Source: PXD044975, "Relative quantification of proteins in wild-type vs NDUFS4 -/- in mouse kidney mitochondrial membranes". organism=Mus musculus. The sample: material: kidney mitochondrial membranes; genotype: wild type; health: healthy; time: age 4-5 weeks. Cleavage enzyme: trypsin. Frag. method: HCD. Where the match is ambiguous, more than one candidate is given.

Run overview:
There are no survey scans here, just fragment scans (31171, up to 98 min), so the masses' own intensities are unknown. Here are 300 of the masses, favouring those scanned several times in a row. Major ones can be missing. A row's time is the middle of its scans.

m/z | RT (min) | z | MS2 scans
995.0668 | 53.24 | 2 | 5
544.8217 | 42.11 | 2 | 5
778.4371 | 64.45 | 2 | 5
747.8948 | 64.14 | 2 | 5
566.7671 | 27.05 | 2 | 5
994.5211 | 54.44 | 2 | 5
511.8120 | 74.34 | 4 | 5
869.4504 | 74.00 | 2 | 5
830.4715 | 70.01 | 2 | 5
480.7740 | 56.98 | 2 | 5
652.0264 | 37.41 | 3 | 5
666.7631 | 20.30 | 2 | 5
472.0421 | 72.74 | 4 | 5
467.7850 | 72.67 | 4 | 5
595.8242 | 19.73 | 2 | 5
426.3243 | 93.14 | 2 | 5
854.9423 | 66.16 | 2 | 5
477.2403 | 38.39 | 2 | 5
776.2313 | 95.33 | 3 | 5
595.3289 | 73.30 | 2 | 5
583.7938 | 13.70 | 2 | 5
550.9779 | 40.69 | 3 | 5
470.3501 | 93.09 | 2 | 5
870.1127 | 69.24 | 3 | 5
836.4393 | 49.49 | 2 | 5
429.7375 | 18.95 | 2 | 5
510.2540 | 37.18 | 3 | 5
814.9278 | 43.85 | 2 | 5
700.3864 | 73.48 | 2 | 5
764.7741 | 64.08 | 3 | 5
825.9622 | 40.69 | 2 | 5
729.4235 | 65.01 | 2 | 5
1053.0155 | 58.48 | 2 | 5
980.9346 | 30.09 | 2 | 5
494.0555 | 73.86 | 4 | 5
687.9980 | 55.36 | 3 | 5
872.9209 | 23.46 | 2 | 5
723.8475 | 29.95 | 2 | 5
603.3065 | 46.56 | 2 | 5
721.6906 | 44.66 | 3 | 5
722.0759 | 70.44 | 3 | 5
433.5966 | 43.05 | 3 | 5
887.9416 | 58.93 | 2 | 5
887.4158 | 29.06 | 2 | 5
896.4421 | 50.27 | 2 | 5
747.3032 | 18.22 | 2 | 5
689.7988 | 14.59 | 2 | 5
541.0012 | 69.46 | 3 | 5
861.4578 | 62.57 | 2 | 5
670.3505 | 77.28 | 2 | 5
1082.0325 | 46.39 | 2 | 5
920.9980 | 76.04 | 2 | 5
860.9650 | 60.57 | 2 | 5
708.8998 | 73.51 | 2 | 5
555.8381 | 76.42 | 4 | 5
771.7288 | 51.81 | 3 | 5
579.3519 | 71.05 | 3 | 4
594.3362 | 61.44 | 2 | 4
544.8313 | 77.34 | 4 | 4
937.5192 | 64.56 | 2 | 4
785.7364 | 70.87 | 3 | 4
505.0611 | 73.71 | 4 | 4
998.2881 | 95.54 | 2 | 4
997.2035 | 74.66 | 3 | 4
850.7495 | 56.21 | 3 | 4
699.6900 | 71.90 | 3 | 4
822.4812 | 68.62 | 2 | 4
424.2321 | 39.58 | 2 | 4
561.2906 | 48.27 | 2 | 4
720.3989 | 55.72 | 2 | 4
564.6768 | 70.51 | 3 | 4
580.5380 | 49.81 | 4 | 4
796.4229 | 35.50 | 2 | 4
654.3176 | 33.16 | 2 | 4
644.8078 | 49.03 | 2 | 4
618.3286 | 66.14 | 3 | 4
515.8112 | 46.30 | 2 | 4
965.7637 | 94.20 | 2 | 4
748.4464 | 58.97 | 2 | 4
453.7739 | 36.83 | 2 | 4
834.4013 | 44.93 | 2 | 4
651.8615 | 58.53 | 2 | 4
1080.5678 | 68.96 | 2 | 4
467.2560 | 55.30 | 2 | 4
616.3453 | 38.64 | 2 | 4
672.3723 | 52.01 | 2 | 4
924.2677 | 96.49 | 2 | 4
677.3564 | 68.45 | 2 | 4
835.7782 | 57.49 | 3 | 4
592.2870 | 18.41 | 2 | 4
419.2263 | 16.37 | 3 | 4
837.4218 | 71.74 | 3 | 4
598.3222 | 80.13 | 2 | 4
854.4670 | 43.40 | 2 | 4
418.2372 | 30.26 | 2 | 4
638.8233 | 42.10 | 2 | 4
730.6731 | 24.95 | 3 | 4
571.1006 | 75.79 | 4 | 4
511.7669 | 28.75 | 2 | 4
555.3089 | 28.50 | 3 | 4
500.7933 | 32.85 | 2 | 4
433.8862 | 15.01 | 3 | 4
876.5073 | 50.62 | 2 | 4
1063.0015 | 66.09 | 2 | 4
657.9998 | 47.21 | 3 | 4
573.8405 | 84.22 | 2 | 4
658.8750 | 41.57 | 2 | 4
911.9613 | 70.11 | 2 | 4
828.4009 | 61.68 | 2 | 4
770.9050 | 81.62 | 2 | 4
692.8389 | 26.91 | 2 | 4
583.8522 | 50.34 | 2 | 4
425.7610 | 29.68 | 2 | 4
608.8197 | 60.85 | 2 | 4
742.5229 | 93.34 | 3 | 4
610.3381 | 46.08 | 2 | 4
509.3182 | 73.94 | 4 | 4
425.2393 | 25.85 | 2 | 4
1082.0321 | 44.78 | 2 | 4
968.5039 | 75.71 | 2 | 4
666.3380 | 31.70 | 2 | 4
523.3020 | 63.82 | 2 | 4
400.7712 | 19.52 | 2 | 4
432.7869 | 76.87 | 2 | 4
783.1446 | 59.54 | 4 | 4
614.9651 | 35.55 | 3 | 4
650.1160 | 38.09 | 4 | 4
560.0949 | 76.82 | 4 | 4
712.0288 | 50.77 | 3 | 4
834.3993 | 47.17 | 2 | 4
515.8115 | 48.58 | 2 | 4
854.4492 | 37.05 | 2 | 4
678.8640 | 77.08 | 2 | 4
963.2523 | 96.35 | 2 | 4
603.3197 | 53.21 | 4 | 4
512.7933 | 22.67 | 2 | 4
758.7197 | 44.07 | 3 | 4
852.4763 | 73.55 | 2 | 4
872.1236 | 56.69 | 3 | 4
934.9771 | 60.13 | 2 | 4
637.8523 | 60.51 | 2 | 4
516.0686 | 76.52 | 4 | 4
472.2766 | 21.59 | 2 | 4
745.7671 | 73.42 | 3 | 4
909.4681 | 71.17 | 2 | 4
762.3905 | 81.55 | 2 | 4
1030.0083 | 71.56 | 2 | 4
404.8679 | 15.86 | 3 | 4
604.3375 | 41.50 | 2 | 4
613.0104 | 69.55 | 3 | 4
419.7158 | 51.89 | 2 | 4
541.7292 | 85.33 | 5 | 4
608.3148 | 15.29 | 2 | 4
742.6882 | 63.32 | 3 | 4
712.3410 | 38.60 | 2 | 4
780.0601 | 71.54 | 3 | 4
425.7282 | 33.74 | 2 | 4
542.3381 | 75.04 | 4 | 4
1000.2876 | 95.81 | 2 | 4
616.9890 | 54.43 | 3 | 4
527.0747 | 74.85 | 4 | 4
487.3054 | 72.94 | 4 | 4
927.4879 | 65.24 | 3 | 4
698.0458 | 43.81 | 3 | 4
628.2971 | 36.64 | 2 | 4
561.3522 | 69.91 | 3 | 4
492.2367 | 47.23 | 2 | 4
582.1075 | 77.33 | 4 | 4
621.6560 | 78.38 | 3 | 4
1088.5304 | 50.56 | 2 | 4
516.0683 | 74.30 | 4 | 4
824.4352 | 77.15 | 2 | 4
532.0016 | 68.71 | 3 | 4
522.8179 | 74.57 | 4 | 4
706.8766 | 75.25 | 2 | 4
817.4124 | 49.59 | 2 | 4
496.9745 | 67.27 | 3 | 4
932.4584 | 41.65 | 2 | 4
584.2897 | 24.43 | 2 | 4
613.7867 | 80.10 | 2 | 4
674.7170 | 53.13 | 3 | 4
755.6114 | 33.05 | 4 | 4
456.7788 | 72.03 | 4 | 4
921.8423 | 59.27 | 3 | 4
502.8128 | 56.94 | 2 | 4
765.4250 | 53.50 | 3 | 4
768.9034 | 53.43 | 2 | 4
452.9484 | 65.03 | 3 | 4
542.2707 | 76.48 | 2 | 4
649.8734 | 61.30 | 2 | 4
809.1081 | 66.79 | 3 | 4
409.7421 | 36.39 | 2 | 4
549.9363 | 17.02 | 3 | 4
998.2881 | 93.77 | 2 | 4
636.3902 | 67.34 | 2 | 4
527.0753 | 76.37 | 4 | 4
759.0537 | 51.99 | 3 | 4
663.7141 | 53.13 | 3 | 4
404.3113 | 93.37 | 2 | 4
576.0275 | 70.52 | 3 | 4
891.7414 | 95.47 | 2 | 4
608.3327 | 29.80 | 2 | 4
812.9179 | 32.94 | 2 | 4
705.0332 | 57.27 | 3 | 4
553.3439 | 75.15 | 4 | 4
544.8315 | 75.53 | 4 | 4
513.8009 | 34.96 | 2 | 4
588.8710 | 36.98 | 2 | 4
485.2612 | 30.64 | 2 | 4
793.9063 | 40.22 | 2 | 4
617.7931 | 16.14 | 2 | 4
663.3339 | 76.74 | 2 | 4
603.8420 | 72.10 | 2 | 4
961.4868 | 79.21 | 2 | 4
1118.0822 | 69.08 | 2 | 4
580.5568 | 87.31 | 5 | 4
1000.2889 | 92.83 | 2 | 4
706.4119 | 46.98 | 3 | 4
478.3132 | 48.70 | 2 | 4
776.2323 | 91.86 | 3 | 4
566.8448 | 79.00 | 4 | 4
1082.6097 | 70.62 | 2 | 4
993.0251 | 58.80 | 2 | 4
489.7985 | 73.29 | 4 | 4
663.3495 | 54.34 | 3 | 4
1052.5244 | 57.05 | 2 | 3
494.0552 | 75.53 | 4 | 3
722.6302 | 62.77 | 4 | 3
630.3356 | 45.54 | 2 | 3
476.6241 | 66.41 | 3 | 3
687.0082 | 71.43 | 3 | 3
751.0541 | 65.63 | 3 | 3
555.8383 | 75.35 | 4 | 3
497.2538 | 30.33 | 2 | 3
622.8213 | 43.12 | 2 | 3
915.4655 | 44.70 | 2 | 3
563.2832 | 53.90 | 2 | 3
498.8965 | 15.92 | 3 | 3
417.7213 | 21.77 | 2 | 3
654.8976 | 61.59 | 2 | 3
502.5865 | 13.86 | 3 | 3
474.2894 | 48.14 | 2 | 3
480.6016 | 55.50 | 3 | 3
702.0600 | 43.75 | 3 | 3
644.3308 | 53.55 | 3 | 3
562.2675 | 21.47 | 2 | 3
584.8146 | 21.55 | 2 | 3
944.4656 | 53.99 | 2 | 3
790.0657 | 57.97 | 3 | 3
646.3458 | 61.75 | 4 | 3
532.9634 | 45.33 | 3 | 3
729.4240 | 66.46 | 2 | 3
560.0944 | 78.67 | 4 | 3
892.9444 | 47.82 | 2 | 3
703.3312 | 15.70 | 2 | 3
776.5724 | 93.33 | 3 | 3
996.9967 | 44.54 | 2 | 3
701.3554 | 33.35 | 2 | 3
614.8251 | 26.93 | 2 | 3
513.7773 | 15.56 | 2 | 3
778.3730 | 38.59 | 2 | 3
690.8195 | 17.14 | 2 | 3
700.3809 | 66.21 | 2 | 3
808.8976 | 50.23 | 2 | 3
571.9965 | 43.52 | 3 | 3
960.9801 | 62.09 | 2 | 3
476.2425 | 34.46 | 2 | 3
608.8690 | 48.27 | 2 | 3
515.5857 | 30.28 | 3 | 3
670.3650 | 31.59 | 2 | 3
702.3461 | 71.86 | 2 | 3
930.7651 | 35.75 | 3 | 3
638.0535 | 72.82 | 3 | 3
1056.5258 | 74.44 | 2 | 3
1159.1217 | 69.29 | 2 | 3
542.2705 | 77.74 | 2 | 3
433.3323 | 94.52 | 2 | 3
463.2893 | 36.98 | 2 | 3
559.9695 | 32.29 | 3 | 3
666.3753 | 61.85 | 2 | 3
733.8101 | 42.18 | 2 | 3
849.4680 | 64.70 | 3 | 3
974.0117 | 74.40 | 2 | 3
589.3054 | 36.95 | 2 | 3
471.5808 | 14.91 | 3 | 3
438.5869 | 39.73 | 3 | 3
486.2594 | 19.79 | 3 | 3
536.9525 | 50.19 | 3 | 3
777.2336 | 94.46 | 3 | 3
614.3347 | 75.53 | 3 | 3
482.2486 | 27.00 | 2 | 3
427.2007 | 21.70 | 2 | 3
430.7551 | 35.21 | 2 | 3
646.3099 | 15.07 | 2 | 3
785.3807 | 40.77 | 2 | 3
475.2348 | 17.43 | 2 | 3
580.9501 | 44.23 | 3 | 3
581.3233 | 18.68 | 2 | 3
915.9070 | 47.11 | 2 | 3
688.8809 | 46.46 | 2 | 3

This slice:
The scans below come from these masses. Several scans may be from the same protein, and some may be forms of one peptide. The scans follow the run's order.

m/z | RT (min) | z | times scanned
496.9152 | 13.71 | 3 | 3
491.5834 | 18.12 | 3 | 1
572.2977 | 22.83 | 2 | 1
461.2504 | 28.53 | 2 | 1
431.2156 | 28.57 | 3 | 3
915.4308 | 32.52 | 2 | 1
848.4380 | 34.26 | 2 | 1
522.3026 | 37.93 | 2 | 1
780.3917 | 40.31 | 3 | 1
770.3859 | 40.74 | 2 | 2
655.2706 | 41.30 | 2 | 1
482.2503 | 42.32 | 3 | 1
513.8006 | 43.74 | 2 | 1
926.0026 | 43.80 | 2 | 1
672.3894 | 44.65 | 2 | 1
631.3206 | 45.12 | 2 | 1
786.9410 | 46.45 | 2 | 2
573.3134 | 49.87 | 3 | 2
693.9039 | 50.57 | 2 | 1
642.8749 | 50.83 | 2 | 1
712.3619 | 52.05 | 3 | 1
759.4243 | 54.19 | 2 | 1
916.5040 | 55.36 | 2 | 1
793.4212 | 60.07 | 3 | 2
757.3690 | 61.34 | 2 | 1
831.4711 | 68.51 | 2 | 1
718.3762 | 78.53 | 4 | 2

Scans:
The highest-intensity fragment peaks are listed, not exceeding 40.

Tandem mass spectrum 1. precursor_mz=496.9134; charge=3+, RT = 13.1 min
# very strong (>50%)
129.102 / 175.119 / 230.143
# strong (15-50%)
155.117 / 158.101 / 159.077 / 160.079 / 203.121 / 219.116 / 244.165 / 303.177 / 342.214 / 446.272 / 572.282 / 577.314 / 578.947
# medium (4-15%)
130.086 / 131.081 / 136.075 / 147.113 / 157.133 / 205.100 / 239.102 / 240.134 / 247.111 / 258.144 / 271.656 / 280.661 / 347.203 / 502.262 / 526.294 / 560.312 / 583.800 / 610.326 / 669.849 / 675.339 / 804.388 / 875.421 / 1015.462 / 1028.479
Peptide candidates:
  M(ox)VVKEDGHMVTAR - 0.99
From: Mitochondrial amidoxime reducing component 2 (Mtarc2, Q922Q1)
Annotated peaks: y1 = 175.12, a2 = 219.12, b2 = 247.11, y3 = 347.20, y4 = 446.27, y10^2 = 572.28, y5 = 577.31, y9 = 1015.46

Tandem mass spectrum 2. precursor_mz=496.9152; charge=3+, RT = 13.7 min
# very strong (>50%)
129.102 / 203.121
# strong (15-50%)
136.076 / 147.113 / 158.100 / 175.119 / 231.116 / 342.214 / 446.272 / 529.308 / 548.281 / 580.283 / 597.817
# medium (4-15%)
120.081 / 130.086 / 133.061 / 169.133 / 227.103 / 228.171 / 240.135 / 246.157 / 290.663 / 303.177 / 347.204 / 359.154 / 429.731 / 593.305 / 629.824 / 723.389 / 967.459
The same precursor as scan 1. A modification may sit on another residue here, which would move the fragments between the two sites. Shared peaks include scan 1's y1, y3 and y4.
Peptide candidates:
  MVVKEDGHM(ox)VTAR - 0.99
From: Mitochondrial amidoxime reducing component 2 (Mtarc2, Q922Q1)
Annotated peaks: y1 = 175.12, a2 = 203.12, b2 = 231.12, y2 = 246.16, y3 = 347.20, y4 = 446.27, y5-CH4SO = 529.31, y10-CH4SO^2 = 548.28, y10^2 = 580.28, y5 = 593.31, y11-CH4SO^2 = 597.82, y11^2 = 629.82, y7-CH4SO = 723.39, y9-CH4SO = 967.46

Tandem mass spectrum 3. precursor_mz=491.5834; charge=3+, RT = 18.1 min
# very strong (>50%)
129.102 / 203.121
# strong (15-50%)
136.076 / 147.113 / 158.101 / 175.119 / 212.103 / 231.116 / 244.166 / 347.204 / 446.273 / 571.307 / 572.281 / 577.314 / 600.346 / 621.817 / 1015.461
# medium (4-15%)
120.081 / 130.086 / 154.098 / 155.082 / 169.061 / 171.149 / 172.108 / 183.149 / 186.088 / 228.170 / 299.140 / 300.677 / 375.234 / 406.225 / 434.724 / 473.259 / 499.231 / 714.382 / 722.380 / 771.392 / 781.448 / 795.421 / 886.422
Relative to scan 1, the neutral mass is about 15.99 Da lighter. The peaks in common include scan 1's y1, y3, y4, y5, y9 and y10^2. Shifted by that mass: scan 1's b2 to 231.12.
Peptide candidates:
  MVVKEDGHMVTAR - 0.99
From: Mitochondrial amidoxime reducing component 2 (Mtarc2, Q922Q1)
Annotated peaks: y1 = 175.12, a2 = 203.12, int VK = 228.17, b2 = 231.12, y3 = 347.20, y4 = 446.27, y9-H2O^2 = 499.23, y10^2 = 572.28, y5 = 577.31, y11^2 = 621.82, y7 = 771.39, y8 = 886.42, y9 = 1015.46

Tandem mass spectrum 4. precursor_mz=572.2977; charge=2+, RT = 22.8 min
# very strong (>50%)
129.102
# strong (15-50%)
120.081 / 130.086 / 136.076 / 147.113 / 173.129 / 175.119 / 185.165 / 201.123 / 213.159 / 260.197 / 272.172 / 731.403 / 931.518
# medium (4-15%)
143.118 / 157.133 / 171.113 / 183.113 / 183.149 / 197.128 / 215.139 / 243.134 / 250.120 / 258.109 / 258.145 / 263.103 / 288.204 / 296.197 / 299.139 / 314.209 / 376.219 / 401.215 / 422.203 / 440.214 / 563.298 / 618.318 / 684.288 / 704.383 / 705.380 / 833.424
Peptide candidates:
  (pyro)-QAKEEDSIIK - 0.99
From: Solute carrier family 22, member 30 (Slc22a30, Q96LX3)
Annotated peaks: y1-H2O = 129.10, y1-NH3 = 130.09, y1 = 147.11, y2 = 260.20, b4-H2O = 422.20, b4 = 440.21, precursor-H2O^2 = 563.30, b6 = 684.29, y6 = 704.38, y7 = 833.42
Probably co-isolated: VLTVINQTQK, charge 2, m/z 572.34; its peaks: b2 = 213.16, b3 = 314.21, y3 = 376.22, y5 = 618.32, y6 = 731.40, y8 = 931.52

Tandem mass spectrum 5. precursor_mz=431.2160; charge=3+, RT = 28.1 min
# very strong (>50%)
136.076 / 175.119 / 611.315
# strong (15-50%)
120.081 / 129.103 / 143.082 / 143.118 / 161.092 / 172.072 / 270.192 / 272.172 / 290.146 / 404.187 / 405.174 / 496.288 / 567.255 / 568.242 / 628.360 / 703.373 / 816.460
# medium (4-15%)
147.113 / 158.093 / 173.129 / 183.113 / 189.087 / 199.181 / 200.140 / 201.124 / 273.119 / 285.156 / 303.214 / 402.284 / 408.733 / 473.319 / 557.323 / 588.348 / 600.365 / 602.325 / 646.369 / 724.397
Peptide candidates:
  RLPEDLYN(deam)DR - 0.98
From: Cytochrome b-c1 complex subunit 7 (Uqcrb, Q9D855)
Annotated peaks: imm(Y) = 136.08, y1-NH3 = 158.09, y1 = 175.12, b2 = 270.19, y2-NH3 = 273.12, y2 = 290.15, y3 = 405.17, b4 = 496.29, y4 = 568.24, b5 = 611.32, b6 = 724.40

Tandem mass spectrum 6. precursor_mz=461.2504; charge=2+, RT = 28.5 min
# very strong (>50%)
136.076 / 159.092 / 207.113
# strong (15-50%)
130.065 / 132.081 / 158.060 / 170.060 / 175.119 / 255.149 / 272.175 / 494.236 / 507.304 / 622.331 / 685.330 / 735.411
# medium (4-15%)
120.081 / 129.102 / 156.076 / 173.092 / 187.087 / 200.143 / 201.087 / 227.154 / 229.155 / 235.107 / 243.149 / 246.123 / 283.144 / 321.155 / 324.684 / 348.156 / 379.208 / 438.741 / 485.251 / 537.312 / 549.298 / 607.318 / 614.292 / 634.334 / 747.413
Peptide candidates: not identified

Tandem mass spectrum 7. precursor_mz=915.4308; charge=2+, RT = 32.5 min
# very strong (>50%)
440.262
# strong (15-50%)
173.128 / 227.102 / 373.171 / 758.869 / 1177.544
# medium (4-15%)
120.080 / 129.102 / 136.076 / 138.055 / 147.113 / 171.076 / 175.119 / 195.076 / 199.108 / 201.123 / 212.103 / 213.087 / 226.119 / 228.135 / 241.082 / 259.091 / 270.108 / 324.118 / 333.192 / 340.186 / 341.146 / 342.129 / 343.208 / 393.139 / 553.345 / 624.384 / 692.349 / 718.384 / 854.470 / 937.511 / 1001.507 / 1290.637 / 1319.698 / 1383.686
Peptide candidates:
  EETSPDGIM(ox)TEALPPAR - 0.99
From: NADH dehydrogenase [ubiquinone] 1 beta subcomplex subunit 9 (Ndufb9, Q9CQJ8)
Annotated peaks: y1 = 175.12, int PD = 213.09, b2-H2O = 241.08, b2 = 259.09, int PDG = 270.11, b3-H2O = 342.13, y3 = 343.21, y4 = 440.26, y5 = 553.35, y6 = 624.38, y13^2 = 692.35, y8 = 854.47, y9-CH4SO = 937.51, y9 = 1001.51, y13-CH4SO = 1319.70, y13 = 1383.69

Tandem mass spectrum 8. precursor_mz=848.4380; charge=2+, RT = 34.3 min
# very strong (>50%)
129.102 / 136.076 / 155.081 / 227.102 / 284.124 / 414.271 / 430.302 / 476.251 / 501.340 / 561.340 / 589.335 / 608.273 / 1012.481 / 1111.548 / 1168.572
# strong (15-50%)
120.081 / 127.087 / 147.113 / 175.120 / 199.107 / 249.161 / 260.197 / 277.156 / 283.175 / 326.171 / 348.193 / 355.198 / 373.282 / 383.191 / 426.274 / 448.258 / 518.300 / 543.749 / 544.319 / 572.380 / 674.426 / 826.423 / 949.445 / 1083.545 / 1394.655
Peptide candidates:
  RVAQGQGEGEVGPEVAL - 0.80
From: NADH dehydrogenase [ubiquinone] 1 beta subcomplex subunit 7 (Ndufb7, Q9CR61), if the peptide is right
Annotated peaks: b8 = 826.42, b10 = 1012.48, b11 = 1111.55, b12 = 1168.57, b14 = 1394.66

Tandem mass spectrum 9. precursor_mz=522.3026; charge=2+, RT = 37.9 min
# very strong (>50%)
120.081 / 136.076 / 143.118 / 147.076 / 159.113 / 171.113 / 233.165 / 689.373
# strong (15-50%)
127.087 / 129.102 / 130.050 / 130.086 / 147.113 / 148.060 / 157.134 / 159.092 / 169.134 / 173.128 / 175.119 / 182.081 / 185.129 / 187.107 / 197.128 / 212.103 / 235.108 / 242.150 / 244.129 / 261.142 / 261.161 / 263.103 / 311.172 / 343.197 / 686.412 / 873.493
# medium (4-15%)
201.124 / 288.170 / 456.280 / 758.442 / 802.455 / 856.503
Peptide candidates:
  AVALGTVAWR - 0.75
From: Mitochondrial amidoxime reducing component 2 (Mtarc2, Q922Q1) (or a close relative), if the peptide is right
Annotated peaks: a2 = 143.12, imm(W) = 159.09, b2 = 171.11, y1 = 175.12, b3 = 242.15, int ALGT = 343.20, y6 = 689.37, y7 = 802.46, y8 = 873.49

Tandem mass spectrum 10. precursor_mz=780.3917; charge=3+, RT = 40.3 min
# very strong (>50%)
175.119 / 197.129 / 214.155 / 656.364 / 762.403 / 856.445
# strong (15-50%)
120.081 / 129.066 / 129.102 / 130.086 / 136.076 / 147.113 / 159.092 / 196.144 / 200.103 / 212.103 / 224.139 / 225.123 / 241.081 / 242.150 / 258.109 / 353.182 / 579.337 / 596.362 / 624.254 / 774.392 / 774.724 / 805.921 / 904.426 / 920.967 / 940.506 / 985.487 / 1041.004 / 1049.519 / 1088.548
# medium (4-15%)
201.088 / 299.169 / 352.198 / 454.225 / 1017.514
Peptide candidates:
  QLQEETSPDGIMTEALPPARR - 0.90
From: NADH dehydrogenase [ubiquinone] 1 beta subcomplex subunit 9 (Ndufb9, Q9CQJ8)
Annotated peaks: y1 = 175.12, int EA = 201.09, a2 = 214.16, b2-H2O = 224.14, b2-NH3 = 225.12, b2 = 242.15, int QE = 258.11, b3-H2O = 352.20, b3-NH3 = 353.18, y5-NH3 = 579.34, y5 = 596.36, y12^2 = 656.36, y14^2 = 762.40, precursor-H2O^3 = 774.39, precursor-NH3^3 = 774.72, y15^2 = 805.92, y16^2 = 856.45, y17^2 = 920.97, y18^2 = 985.49, y19-NH3^2 = 1041.00, y19^2 = 1049.52

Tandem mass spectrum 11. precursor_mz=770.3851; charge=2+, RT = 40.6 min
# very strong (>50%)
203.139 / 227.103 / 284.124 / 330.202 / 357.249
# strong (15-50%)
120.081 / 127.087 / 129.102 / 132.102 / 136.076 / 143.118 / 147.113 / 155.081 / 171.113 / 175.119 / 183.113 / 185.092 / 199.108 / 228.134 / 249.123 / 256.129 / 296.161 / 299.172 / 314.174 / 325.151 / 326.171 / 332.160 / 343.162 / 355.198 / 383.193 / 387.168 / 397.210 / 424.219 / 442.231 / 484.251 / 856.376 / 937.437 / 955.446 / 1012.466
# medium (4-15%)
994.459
Peptide candidates:
  VAQGQGEGEVGPEVAL - 0.99
From: NADH dehydrogenase [ubiquinone] 1 beta subcomplex subunit 7 (Ndufb7, Q9CR61)
Annotated peaks: y1 = 132.10, a2 = 143.12, b2 = 171.11, y2 = 203.14, int GPE = 284.12, b3 = 299.17, int PEV = 326.17, int GEVG = 343.16, int EVGP = 383.19, int PEVA = 397.21, b5 = 484.25, b9 = 856.38, b10-H2O = 937.44, b10 = 955.45, b11-H2O = 994.46, b11 = 1012.47

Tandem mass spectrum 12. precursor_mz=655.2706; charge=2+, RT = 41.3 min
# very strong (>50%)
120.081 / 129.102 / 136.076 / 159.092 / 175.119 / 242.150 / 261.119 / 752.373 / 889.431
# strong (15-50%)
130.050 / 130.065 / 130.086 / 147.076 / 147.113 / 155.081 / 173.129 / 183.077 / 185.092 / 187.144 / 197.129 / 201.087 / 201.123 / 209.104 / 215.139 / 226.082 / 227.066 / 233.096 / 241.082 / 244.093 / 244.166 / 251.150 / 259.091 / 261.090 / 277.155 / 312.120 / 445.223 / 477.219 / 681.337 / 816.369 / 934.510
Peptide candidates:
  EAEEEFWQNQ - 0.50
From: NADH dehydrogenase [ubiquinone] 1 beta subcomplex subunit 9 (Ndufb9, Q9CQJ8), if the peptide is right
Annotated peaks: imm(F) = 120.08, y1-NH3 = 130.05, y1 = 147.08, imm(W) = 159.09, b2-H2O = 183.08, b2 = 201.09, y2-NH3 = 244.09, y2 = 261.12, b3-H2O = 312.12

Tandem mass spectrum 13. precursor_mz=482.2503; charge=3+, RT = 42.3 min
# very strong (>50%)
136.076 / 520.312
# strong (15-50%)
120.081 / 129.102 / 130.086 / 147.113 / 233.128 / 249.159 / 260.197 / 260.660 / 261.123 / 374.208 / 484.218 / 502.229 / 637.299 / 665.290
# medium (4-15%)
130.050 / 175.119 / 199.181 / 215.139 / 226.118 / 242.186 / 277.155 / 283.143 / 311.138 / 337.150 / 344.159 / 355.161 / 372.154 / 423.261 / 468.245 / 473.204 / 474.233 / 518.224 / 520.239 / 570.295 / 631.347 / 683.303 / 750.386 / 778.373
Peptide candidates:
  EDKFYLEPYLK - 0.99
From: Cytochrome b-c1 complex subunit 7 (Uqcrb, Q9D855)
Annotated peaks: imm(F) = 120.08, y1-H2O = 129.10, y1-NH3 = 130.09, imm(Y) = 136.08, y1 = 147.11, int PY-CO = 233.13, y2-H2O = 242.19, int YL-CO = 249.16, y2 = 260.20, y4^2 = 260.66, int PY = 261.12, int YL = 277.16, int FY-CO = 283.14, int FY = 311.14, b3-H2O = 355.16, int PYL = 374.21, y3 = 423.26, b4-H2O = 502.23, b4 = 520.24, y4 = 520.31, y5-H2O = 631.35, b5-H2O = 665.29, b5 = 683.30, b6-H2O = 778.37

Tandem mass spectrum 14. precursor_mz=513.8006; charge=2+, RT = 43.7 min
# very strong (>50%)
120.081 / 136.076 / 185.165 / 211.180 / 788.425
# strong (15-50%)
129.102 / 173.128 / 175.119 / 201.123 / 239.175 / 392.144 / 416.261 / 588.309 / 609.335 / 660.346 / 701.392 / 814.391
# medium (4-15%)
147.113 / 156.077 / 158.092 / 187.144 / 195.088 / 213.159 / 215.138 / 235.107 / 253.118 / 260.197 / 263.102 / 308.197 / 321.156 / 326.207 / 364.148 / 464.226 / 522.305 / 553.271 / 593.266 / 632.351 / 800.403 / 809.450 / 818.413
Peptide candidates:
  LASLHSISAK - 0.55
From: Required for meiotic nuclear division protein 1 homolog (Rmnd1, Q8CI78), if the peptide is right
Annotated peaks: y1-H2O = 129.10, y1 = 147.11, y2-NH3 = 201.12, b5 = 522.31, b6 = 609.34, b8 = 809.45

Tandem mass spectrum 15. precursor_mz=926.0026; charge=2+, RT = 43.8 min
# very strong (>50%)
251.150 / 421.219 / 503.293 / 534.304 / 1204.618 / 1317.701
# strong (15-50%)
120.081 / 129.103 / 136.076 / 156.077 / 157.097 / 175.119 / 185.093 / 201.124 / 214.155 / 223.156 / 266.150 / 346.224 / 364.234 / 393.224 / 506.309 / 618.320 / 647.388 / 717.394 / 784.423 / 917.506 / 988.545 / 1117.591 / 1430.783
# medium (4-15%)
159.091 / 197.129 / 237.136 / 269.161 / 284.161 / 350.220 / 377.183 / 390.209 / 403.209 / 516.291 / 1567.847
Peptide candidates:
  SPVHLISEASLVDLNTR - 0.99
From: Mitochondrial amidoxime reducing component 2 (Mtarc2, Q922Q1)
Annotated peaks: a2 = 157.10, y1 = 175.12, b2 = 185.09, int PV = 197.13, int IS = 201.12, int HL-CO = 223.16, int VH = 237.14, int HL = 251.15, b3-H2O = 266.15, b3 = 284.16, int VHL = 350.22, int HLI = 364.23, y3 = 390.21, a4 = 393.22, b4-H2O = 403.21, b4 = 421.22, y4 = 503.29, a5 = 506.31, b5-H2O = 516.29, b5 = 534.30, y5 = 618.32, b6 = 647.39, y6 = 717.39, y14^2 = 784.42, y8 = 917.51, y9 = 988.55, y10 = 1117.59, y11 = 1204.62, y12 = 1317.70, y13 = 1430.78, y14 = 1567.85

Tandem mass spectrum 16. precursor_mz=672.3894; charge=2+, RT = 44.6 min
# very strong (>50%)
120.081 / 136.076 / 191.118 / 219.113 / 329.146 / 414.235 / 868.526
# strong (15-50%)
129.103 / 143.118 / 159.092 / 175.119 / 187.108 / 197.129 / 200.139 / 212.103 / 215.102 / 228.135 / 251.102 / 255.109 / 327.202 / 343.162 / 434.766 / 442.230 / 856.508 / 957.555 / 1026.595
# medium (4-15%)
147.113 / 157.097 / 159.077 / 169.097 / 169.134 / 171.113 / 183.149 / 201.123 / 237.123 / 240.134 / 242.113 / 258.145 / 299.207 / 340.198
Peptide candidates:
  AFVGTPAEVALIR - 0.65
From: Mitochondrial 2-oxoglutarate/malate carrier protein (Slc25a11, Q9CR62), if the peptide is right
Annotated peaks: imm(F) = 120.08, y1 = 175.12, a2 = 191.12, b2 = 219.11, int VGT-H2O = 240.13, int VGT = 258.15, y8^2 = 434.77, y8 = 868.53, y10 = 1026.60

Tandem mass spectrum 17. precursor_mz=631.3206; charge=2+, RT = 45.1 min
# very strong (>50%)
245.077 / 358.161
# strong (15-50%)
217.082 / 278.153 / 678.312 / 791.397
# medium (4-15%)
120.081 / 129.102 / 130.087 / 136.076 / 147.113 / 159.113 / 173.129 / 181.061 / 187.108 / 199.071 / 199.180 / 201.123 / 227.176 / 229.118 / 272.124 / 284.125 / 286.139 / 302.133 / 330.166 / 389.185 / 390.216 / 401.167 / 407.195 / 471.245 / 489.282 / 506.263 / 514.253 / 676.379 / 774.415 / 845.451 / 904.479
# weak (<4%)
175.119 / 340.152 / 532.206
Peptide candidates:
  DELLIGDVEMK - 0.99
From: Mitochondrial amidoxime reducing component 2 (Mtarc2, Q922Q1)
Annotated peaks: y1-H2O = 129.10, y1-NH3 = 130.09, y1 = 147.11, int LL-CO = 199.18, int VE-CO = 201.12, a2 = 217.08, int LL = 227.18, int VE = 229.12, b2 = 245.08, int GDV = 272.12, y2 = 278.15, int IGD = 286.14, a3 = 330.17, b3-H2O = 340.15, b3 = 358.16, y3-H2O = 389.19, int GDVE = 401.17, y3 = 407.20, b4 = 471.25, y4 = 506.26, y6 = 678.31, y7 = 791.40, y8 = 904.48

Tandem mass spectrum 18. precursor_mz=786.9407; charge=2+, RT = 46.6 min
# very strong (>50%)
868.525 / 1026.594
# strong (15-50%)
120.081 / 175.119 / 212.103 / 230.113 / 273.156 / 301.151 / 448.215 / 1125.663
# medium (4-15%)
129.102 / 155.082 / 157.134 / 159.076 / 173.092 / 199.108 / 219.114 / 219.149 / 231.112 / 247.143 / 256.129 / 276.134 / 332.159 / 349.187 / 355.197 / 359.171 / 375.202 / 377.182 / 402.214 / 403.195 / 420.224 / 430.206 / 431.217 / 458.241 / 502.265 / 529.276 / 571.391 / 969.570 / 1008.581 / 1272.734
Peptide candidates:
  ATGAFVGTPAEVALIR - 0.99
From: Mitochondrial 2-oxoglutarate/malate carrier protein (Slc25a11, Q9CR62)
Annotated peaks: imm(F) = 120.08, b2-H2O = 155.08, int TG = 159.08, b2 = 173.09, y1 = 175.12, int TP = 199.11, b3-H2O = 212.10, int AF = 219.11, int FV-CO = 219.15, b3 = 230.11, int FV = 247.14, int GTP = 256.13, a4 = 273.16, int GAF = 276.13, b4 = 301.15, int VGTP = 355.20, int GAFV = 375.20, int TGAF = 377.18, a5 = 420.22, b5-H2O = 430.21, b5 = 448.22, b6-H2O = 529.28, y5 = 571.39, y8 = 868.53, y9 = 969.57, y10-H2O = 1008.58, y10 = 1026.59, y11 = 1125.66, y12 = 1272.73

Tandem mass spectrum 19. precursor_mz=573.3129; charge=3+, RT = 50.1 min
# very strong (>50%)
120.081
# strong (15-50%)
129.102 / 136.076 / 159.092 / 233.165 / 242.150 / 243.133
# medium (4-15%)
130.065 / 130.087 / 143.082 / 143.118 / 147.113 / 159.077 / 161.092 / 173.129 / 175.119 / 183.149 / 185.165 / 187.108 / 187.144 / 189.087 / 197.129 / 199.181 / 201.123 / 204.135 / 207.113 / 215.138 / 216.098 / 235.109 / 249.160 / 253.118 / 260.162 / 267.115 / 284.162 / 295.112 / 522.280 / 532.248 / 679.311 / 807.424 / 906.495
Peptide candidates:
  STLYPLHVLFVEDGK - 0.85
From: AP-1 complex subunit beta-1 (Ap1b1, O35643)
Annotated peaks: imm(F) = 120.08, y1-H2O = 129.10, y1-NH3 = 130.09, imm(Y) = 136.08, y1 = 147.11, a2 = 161.09, y2-NH3 = 187.11, int TL-CO = 187.14, b2 = 189.09, int TL-H2O = 197.13, y2 = 204.14, int TL = 215.14, b3-H2O = 284.16, y9^2 = 522.28, y7 = 807.42, y8 = 906.50

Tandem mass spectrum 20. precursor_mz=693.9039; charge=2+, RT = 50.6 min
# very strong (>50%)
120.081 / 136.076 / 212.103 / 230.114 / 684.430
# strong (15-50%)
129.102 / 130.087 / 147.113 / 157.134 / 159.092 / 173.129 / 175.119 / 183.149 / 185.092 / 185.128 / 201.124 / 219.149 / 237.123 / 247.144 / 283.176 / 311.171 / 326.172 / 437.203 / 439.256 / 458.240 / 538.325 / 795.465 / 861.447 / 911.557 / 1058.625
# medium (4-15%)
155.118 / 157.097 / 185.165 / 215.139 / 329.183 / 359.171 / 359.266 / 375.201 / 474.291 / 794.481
Peptide candidates:
  GATVFVQPLDLVK - 0.99
From: Mitochondrial 2-oxoglutarate/malate carrier protein (Slc25a11, Q9CR62)
Annotated peaks: imm(F) = 120.08, y1-H2O = 129.10, y1-NH3 = 130.09, y1 = 147.11, int TV-CO = 173.13, int TV = 201.12, b3-H2O = 212.10, int VF-CO = 219.15, b3 = 230.11, int VF = 247.14, b4-H2O = 311.17, int PLD = 326.17, b4 = 329.18, y3 = 359.27, int FVQ = 375.20, int PLDL = 439.26, b5-H2O = 458.24, y4 = 474.29, int PLDLV = 538.33, y6 = 684.43, y7-H2O = 794.48, y7-NH3 = 795.47, y8 = 911.56, y9 = 1058.63

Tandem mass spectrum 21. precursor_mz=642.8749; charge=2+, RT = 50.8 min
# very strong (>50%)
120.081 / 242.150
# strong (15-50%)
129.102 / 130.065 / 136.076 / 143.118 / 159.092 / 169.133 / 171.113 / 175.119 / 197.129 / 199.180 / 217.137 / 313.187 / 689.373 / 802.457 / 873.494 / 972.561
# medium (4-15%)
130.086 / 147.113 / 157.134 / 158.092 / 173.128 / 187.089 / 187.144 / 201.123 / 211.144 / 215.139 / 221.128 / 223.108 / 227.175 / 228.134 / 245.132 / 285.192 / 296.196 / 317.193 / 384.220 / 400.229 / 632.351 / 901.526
Peptide candidates:
  GLAAVALGTVAWR - 0.99
From: Mitochondrial amidoxime reducing component 2 (Mtarc2, Q922Q1) (or a close relative)
Annotated peaks: a2 = 143.12, y1-NH3 = 158.09, imm(W) = 159.09, b2 = 171.11, int TV-CO = 173.13, y1 = 175.12, int TV = 201.12, b3 = 242.15, a4 = 285.19, b4 = 313.19, y5 = 632.35, y6 = 689.37, y7 = 802.46, y8 = 873.49, y9 = 972.56

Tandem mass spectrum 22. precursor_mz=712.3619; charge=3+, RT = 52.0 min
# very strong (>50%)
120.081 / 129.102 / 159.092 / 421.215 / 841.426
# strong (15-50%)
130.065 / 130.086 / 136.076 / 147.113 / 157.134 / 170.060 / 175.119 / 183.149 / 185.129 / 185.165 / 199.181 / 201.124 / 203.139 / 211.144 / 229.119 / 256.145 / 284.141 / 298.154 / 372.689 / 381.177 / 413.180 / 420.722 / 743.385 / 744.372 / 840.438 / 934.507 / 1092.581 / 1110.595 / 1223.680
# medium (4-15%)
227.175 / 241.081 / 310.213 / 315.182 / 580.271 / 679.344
Peptide candidates:
  WKPWEPLVEEPPAN(deam)QWK - 0.40
  WKPWEPLVEEPPANQWK at M+1 - 0.15
The extra dalton could be deamidation or an isotope peak.
From: NADH dehydrogenase [ubiquinone] 1 alpha subcomplex subunit 5 (Ndufa5, Q9CPP6), if the peptide is right
Annotated peaks for the leading candidate: y1-H2O = 129.10, y1-NH3 = 130.09, y1 = 147.11, imm(W) = 159.09, b2-NH3 = 298.15, int PLV = 310.21, b2 = 315.18, y6^2 = 372.69, int PPAN(deam) = 381.18, y7^2 = 421.22, y6 = 744.37, y7 = 841.43

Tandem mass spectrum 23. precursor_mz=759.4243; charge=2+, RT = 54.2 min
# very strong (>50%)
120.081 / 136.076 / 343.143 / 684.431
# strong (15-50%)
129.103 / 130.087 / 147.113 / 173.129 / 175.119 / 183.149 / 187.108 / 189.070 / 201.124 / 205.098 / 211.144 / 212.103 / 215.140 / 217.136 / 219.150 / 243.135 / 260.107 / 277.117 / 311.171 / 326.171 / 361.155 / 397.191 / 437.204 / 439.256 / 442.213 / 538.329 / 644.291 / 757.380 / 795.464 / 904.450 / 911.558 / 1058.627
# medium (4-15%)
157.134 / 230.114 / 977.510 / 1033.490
Relative to scan 20, the neutral mass is about 131.04 Da heavier. The peaks in common include that scan's y1, y6, y8 and y9. Moved by the same mass: scan 20's b3 to 361.16 (b4 here).
Peptide candidates:
  MGATVFVQPLDLVK - 0.99
From: Mitochondrial 2-oxoglutarate/malate carrier protein (Slc25a11, Q9CR62)
Annotated peaks: imm(F) = 120.08, y1-H2O = 129.10, y1-NH3 = 130.09, y1 = 147.11, int TV-CO = 173.13, int PL-CO = 183.15, b2 = 189.07, int TV = 201.12, int PL = 211.14, int GAT-H2O = 212.10, int GAT = 230.11, b3 = 260.11, int PLD = 326.17, b4-H2O = 343.14, b4 = 361.16, int PLDL = 439.26, b5-H2O = 442.21, int PLDLV = 538.33, y6 = 684.43, y7-NH3 = 795.46, y8 = 911.56, y9 = 1058.63

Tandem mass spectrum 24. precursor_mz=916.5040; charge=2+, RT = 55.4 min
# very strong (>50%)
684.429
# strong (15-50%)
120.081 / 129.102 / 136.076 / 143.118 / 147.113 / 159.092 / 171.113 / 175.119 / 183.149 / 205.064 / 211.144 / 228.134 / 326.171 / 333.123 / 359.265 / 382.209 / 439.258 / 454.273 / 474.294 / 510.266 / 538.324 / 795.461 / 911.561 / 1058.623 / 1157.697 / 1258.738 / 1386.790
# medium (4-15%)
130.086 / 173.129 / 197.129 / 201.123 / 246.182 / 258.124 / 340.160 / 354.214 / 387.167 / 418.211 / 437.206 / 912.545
Relative to scan 23, this peptide measures about 314.16 Da heavier. Recurring here: scan 23's y1, y6, y8 and y9.
Peptide candidates:
  GLAGM(ox)GATVFVQPLDLVK - 0.99
From: Mitochondrial 2-oxoglutarate/malate carrier protein (Slc25a11, Q9CR62)
Annotated peaks: imm(F) = 120.08, y1-H2O = 129.10, y1-NH3 = 130.09, a2 = 143.12, y1 = 147.11, b2 = 171.11, int TV-CO = 173.13, int PL-CO = 183.15, int TV = 201.12, int GM(ox) = 205.06, int PL = 211.14, int VQ = 228.13, y2 = 246.18, int PLD = 326.17, int AGM(ox)G = 333.12, y3 = 359.27, b5-CH4SO = 382.21, int PLDL = 439.26, y4 = 474.29, b7-CH4SO = 510.27, int PLDLV = 538.32, y6 = 684.43, y7-NH3 = 795.46, y8 = 911.56, y9 = 1058.62, y10 = 1157.70, y11 = 1258.74, y13 = 1386.79

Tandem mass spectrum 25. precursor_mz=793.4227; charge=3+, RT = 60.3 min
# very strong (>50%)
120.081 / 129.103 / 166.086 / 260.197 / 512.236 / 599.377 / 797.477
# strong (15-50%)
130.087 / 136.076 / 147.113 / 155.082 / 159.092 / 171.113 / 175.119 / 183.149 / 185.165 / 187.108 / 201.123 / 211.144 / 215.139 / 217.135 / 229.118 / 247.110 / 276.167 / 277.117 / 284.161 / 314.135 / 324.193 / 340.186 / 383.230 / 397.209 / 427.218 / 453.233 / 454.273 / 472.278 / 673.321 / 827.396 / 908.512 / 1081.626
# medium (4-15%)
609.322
Peptide candidates: no reliable match

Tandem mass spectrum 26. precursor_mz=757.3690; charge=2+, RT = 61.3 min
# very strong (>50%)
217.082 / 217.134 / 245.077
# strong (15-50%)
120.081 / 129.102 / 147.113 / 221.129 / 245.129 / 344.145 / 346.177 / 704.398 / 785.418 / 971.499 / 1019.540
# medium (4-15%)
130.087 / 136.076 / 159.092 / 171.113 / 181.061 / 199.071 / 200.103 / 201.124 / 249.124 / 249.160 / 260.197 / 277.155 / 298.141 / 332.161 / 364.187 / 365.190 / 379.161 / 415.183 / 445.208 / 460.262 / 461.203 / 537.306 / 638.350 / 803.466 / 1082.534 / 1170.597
Peptide candidates:
  DEVAQWFTNYLK - 0.99
From: Mitochondrial amidoxime reducing component 2 (Mtarc2, Q922Q1)
Annotated peaks: imm(F) = 120.08, y1-H2O = 129.10, y1-NH3 = 130.09, imm(Y) = 136.08, y1 = 147.11, imm(W) = 159.09, int VA = 171.11, int AQ = 200.10, a2 = 217.08, int FT-CO = 221.13, b2 = 245.08, int FT = 249.12, int YL-CO = 249.16, y2 = 260.20, int YL = 277.16, b3 = 344.15, int TNY = 379.16, b4 = 415.18, y4 = 537.31, y5 = 638.35, y6 = 785.42, y7 = 971.50, y8-NH3 = 1082.53, y9 = 1170.60

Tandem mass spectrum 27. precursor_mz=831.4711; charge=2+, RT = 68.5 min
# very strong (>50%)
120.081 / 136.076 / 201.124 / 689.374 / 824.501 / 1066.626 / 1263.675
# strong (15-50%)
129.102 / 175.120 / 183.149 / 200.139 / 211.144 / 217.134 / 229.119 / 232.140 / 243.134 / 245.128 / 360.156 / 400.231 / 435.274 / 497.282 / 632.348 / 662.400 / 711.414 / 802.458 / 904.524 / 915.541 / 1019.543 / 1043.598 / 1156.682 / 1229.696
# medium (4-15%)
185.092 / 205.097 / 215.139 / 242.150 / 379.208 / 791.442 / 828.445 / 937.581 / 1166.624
Peptide candidates:
  TTFGVLQLLGGPVFGR - 0.99
From: Solute carrier family 22 member 18 (Slc67a1, Q78KK3)
Annotated peaks: imm(F) = 120.08, y1 = 175.12, b2-H2O = 185.09, y2 = 232.14, y3 = 379.21, y6 = 632.35, y7 = 689.37, y8 = 802.46, y9 = 915.54, y10 = 1043.60, y11 = 1156.68

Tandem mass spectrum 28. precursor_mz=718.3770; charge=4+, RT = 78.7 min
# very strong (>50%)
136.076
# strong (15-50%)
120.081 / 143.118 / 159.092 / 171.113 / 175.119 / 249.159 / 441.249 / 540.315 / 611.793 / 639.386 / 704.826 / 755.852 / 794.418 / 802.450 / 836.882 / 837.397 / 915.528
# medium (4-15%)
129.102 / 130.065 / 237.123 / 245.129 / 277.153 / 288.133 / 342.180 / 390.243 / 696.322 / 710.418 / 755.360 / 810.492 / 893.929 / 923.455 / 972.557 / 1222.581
Peptide candidates:
  VAPPFVVVYLIYTWGNQEFEQSKR - 0.90
From: Cytochrome b-c1 complex subunit 8 (Uqcrq, Q9CQ69)
Annotated peaks: imm(F) = 120.08, imm(Y) = 136.08, a2 = 143.12, imm(W) = 159.09, b2 = 171.11, y1 = 175.12, int PF = 245.13, int YL-CO = 249.16, int YL = 277.15, int TW = 288.13, int PPF = 342.18, y3 = 390.24, int PPFV = 441.25, int PPFVV = 540.32, y10^2 = 611.79, int PPFVVV = 639.39, y11-NH3^2 = 696.32, y11^2 = 704.83, b7 = 710.42, y12^2 = 755.36, y6 = 794.42, y13^2 = 836.88, y7 = 923.46, b9 = 972.56, y10 = 1222.58

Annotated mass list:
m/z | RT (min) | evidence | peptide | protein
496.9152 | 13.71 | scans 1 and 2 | M(ox)VVKEDGHMVTAR | Mtarc2
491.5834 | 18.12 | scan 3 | MVVKEDGHMVTAR | Mtarc2
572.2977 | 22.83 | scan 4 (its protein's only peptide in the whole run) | (pyro)-QAKEEDSIIK | Slc22a30 (rests on one peptide)
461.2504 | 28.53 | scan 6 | no label | -
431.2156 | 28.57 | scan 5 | RLPEDLYN(deam)DR | Uqcrb
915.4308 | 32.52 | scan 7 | EETSPDGIM(ox)TEALPPAR | Ndufb9
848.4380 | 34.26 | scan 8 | RVAQGQGEGEVGPEVAL (uncertain) | Ndufb7, if the peptide is right
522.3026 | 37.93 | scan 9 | AVALGTVAWR (uncertain) | Mtarc2 (or a close relative), if the peptide is right
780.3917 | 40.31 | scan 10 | QLQEETSPDGIMTEALPPARR | Ndufb9
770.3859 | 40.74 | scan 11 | VAQGQGEGEVGPEVAL | Ndufb7
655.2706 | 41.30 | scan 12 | EAEEEFWQNQ (uncertain) | Ndufb9, if the peptide is right
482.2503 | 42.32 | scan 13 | EDKFYLEPYLK | Uqcrb
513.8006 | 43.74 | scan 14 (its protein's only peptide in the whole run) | LASLHSISAK (uncertain) | Rmnd1, if the peptide is right (rests on one peptide)
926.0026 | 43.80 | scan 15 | SPVHLISEASLVDLNTR | Mtarc2
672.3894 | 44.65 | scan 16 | AFVGTPAEVALIR (uncertain) | Slc25a11, if the peptide is right
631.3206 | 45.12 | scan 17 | DELLIGDVEMK | Mtarc2
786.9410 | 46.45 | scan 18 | ATGAFVGTPAEVALIR | Slc25a11
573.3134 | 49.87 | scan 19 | STLYPLHVLFVEDGK | Ap1b1
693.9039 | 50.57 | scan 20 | GATVFVQPLDLVK | Slc25a11
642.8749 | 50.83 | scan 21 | GLAAVALGTVAWR | Mtarc2 (or a close relative)
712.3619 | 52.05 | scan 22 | WKPWEPLVEEPPAN(deam)QWK (only a guess) | Ndufa5, if the peptide is right
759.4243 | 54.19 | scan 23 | MGATVFVQPLDLVK | Slc25a11
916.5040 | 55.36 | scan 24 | GLAGM(ox)GATVFVQPLDLVK | Slc25a11
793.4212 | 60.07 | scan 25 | no label | -
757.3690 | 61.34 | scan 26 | DEVAQWFTNYLK | Mtarc2
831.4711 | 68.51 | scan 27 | TTFGVLQLLGGPVFGR | Slc67a1
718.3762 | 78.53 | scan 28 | VAPPFVVVYLIYTWGNQEFEQSKR | Uqcrq

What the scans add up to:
- Scans 1, 2, 3, 15, 17, 21 and 26: 5 peptides of Mitochondrial amidoxime reducing component 2 (Mtarc2, Q922Q1). These scans cover residues 29-41, 94-106, 162-173, 212-228 and 256-266 of its 338 residues. 1 of the peptides could also come from a close relative. Scan 9 may belong here too.
- Scans 5 and 13: 2 peptides of Cytochrome b-c1 complex subunit 7 (Uqcrb, Q9D855). These scans cover residues 50-59 and 86-96 of its 111 residues.
- Scans 7 and 10: 2 peptides of NADH dehydrogenase [ubiquinone] 1 beta subcomplex subunit 9 (Ndufb9, Q9CQJ8). These scans cover residues 139-159 of its 179 residues. Scan 12 may belong here too.
- Scans 18, 20, 23 and 24: 4 peptides of Mitochondrial 2-oxoglutarate/malate carrier protein (Slc25a11, Q9CR62). These scans cover residues 29-46 and 131-146 of its 314 residues. Scan 16 may belong here too.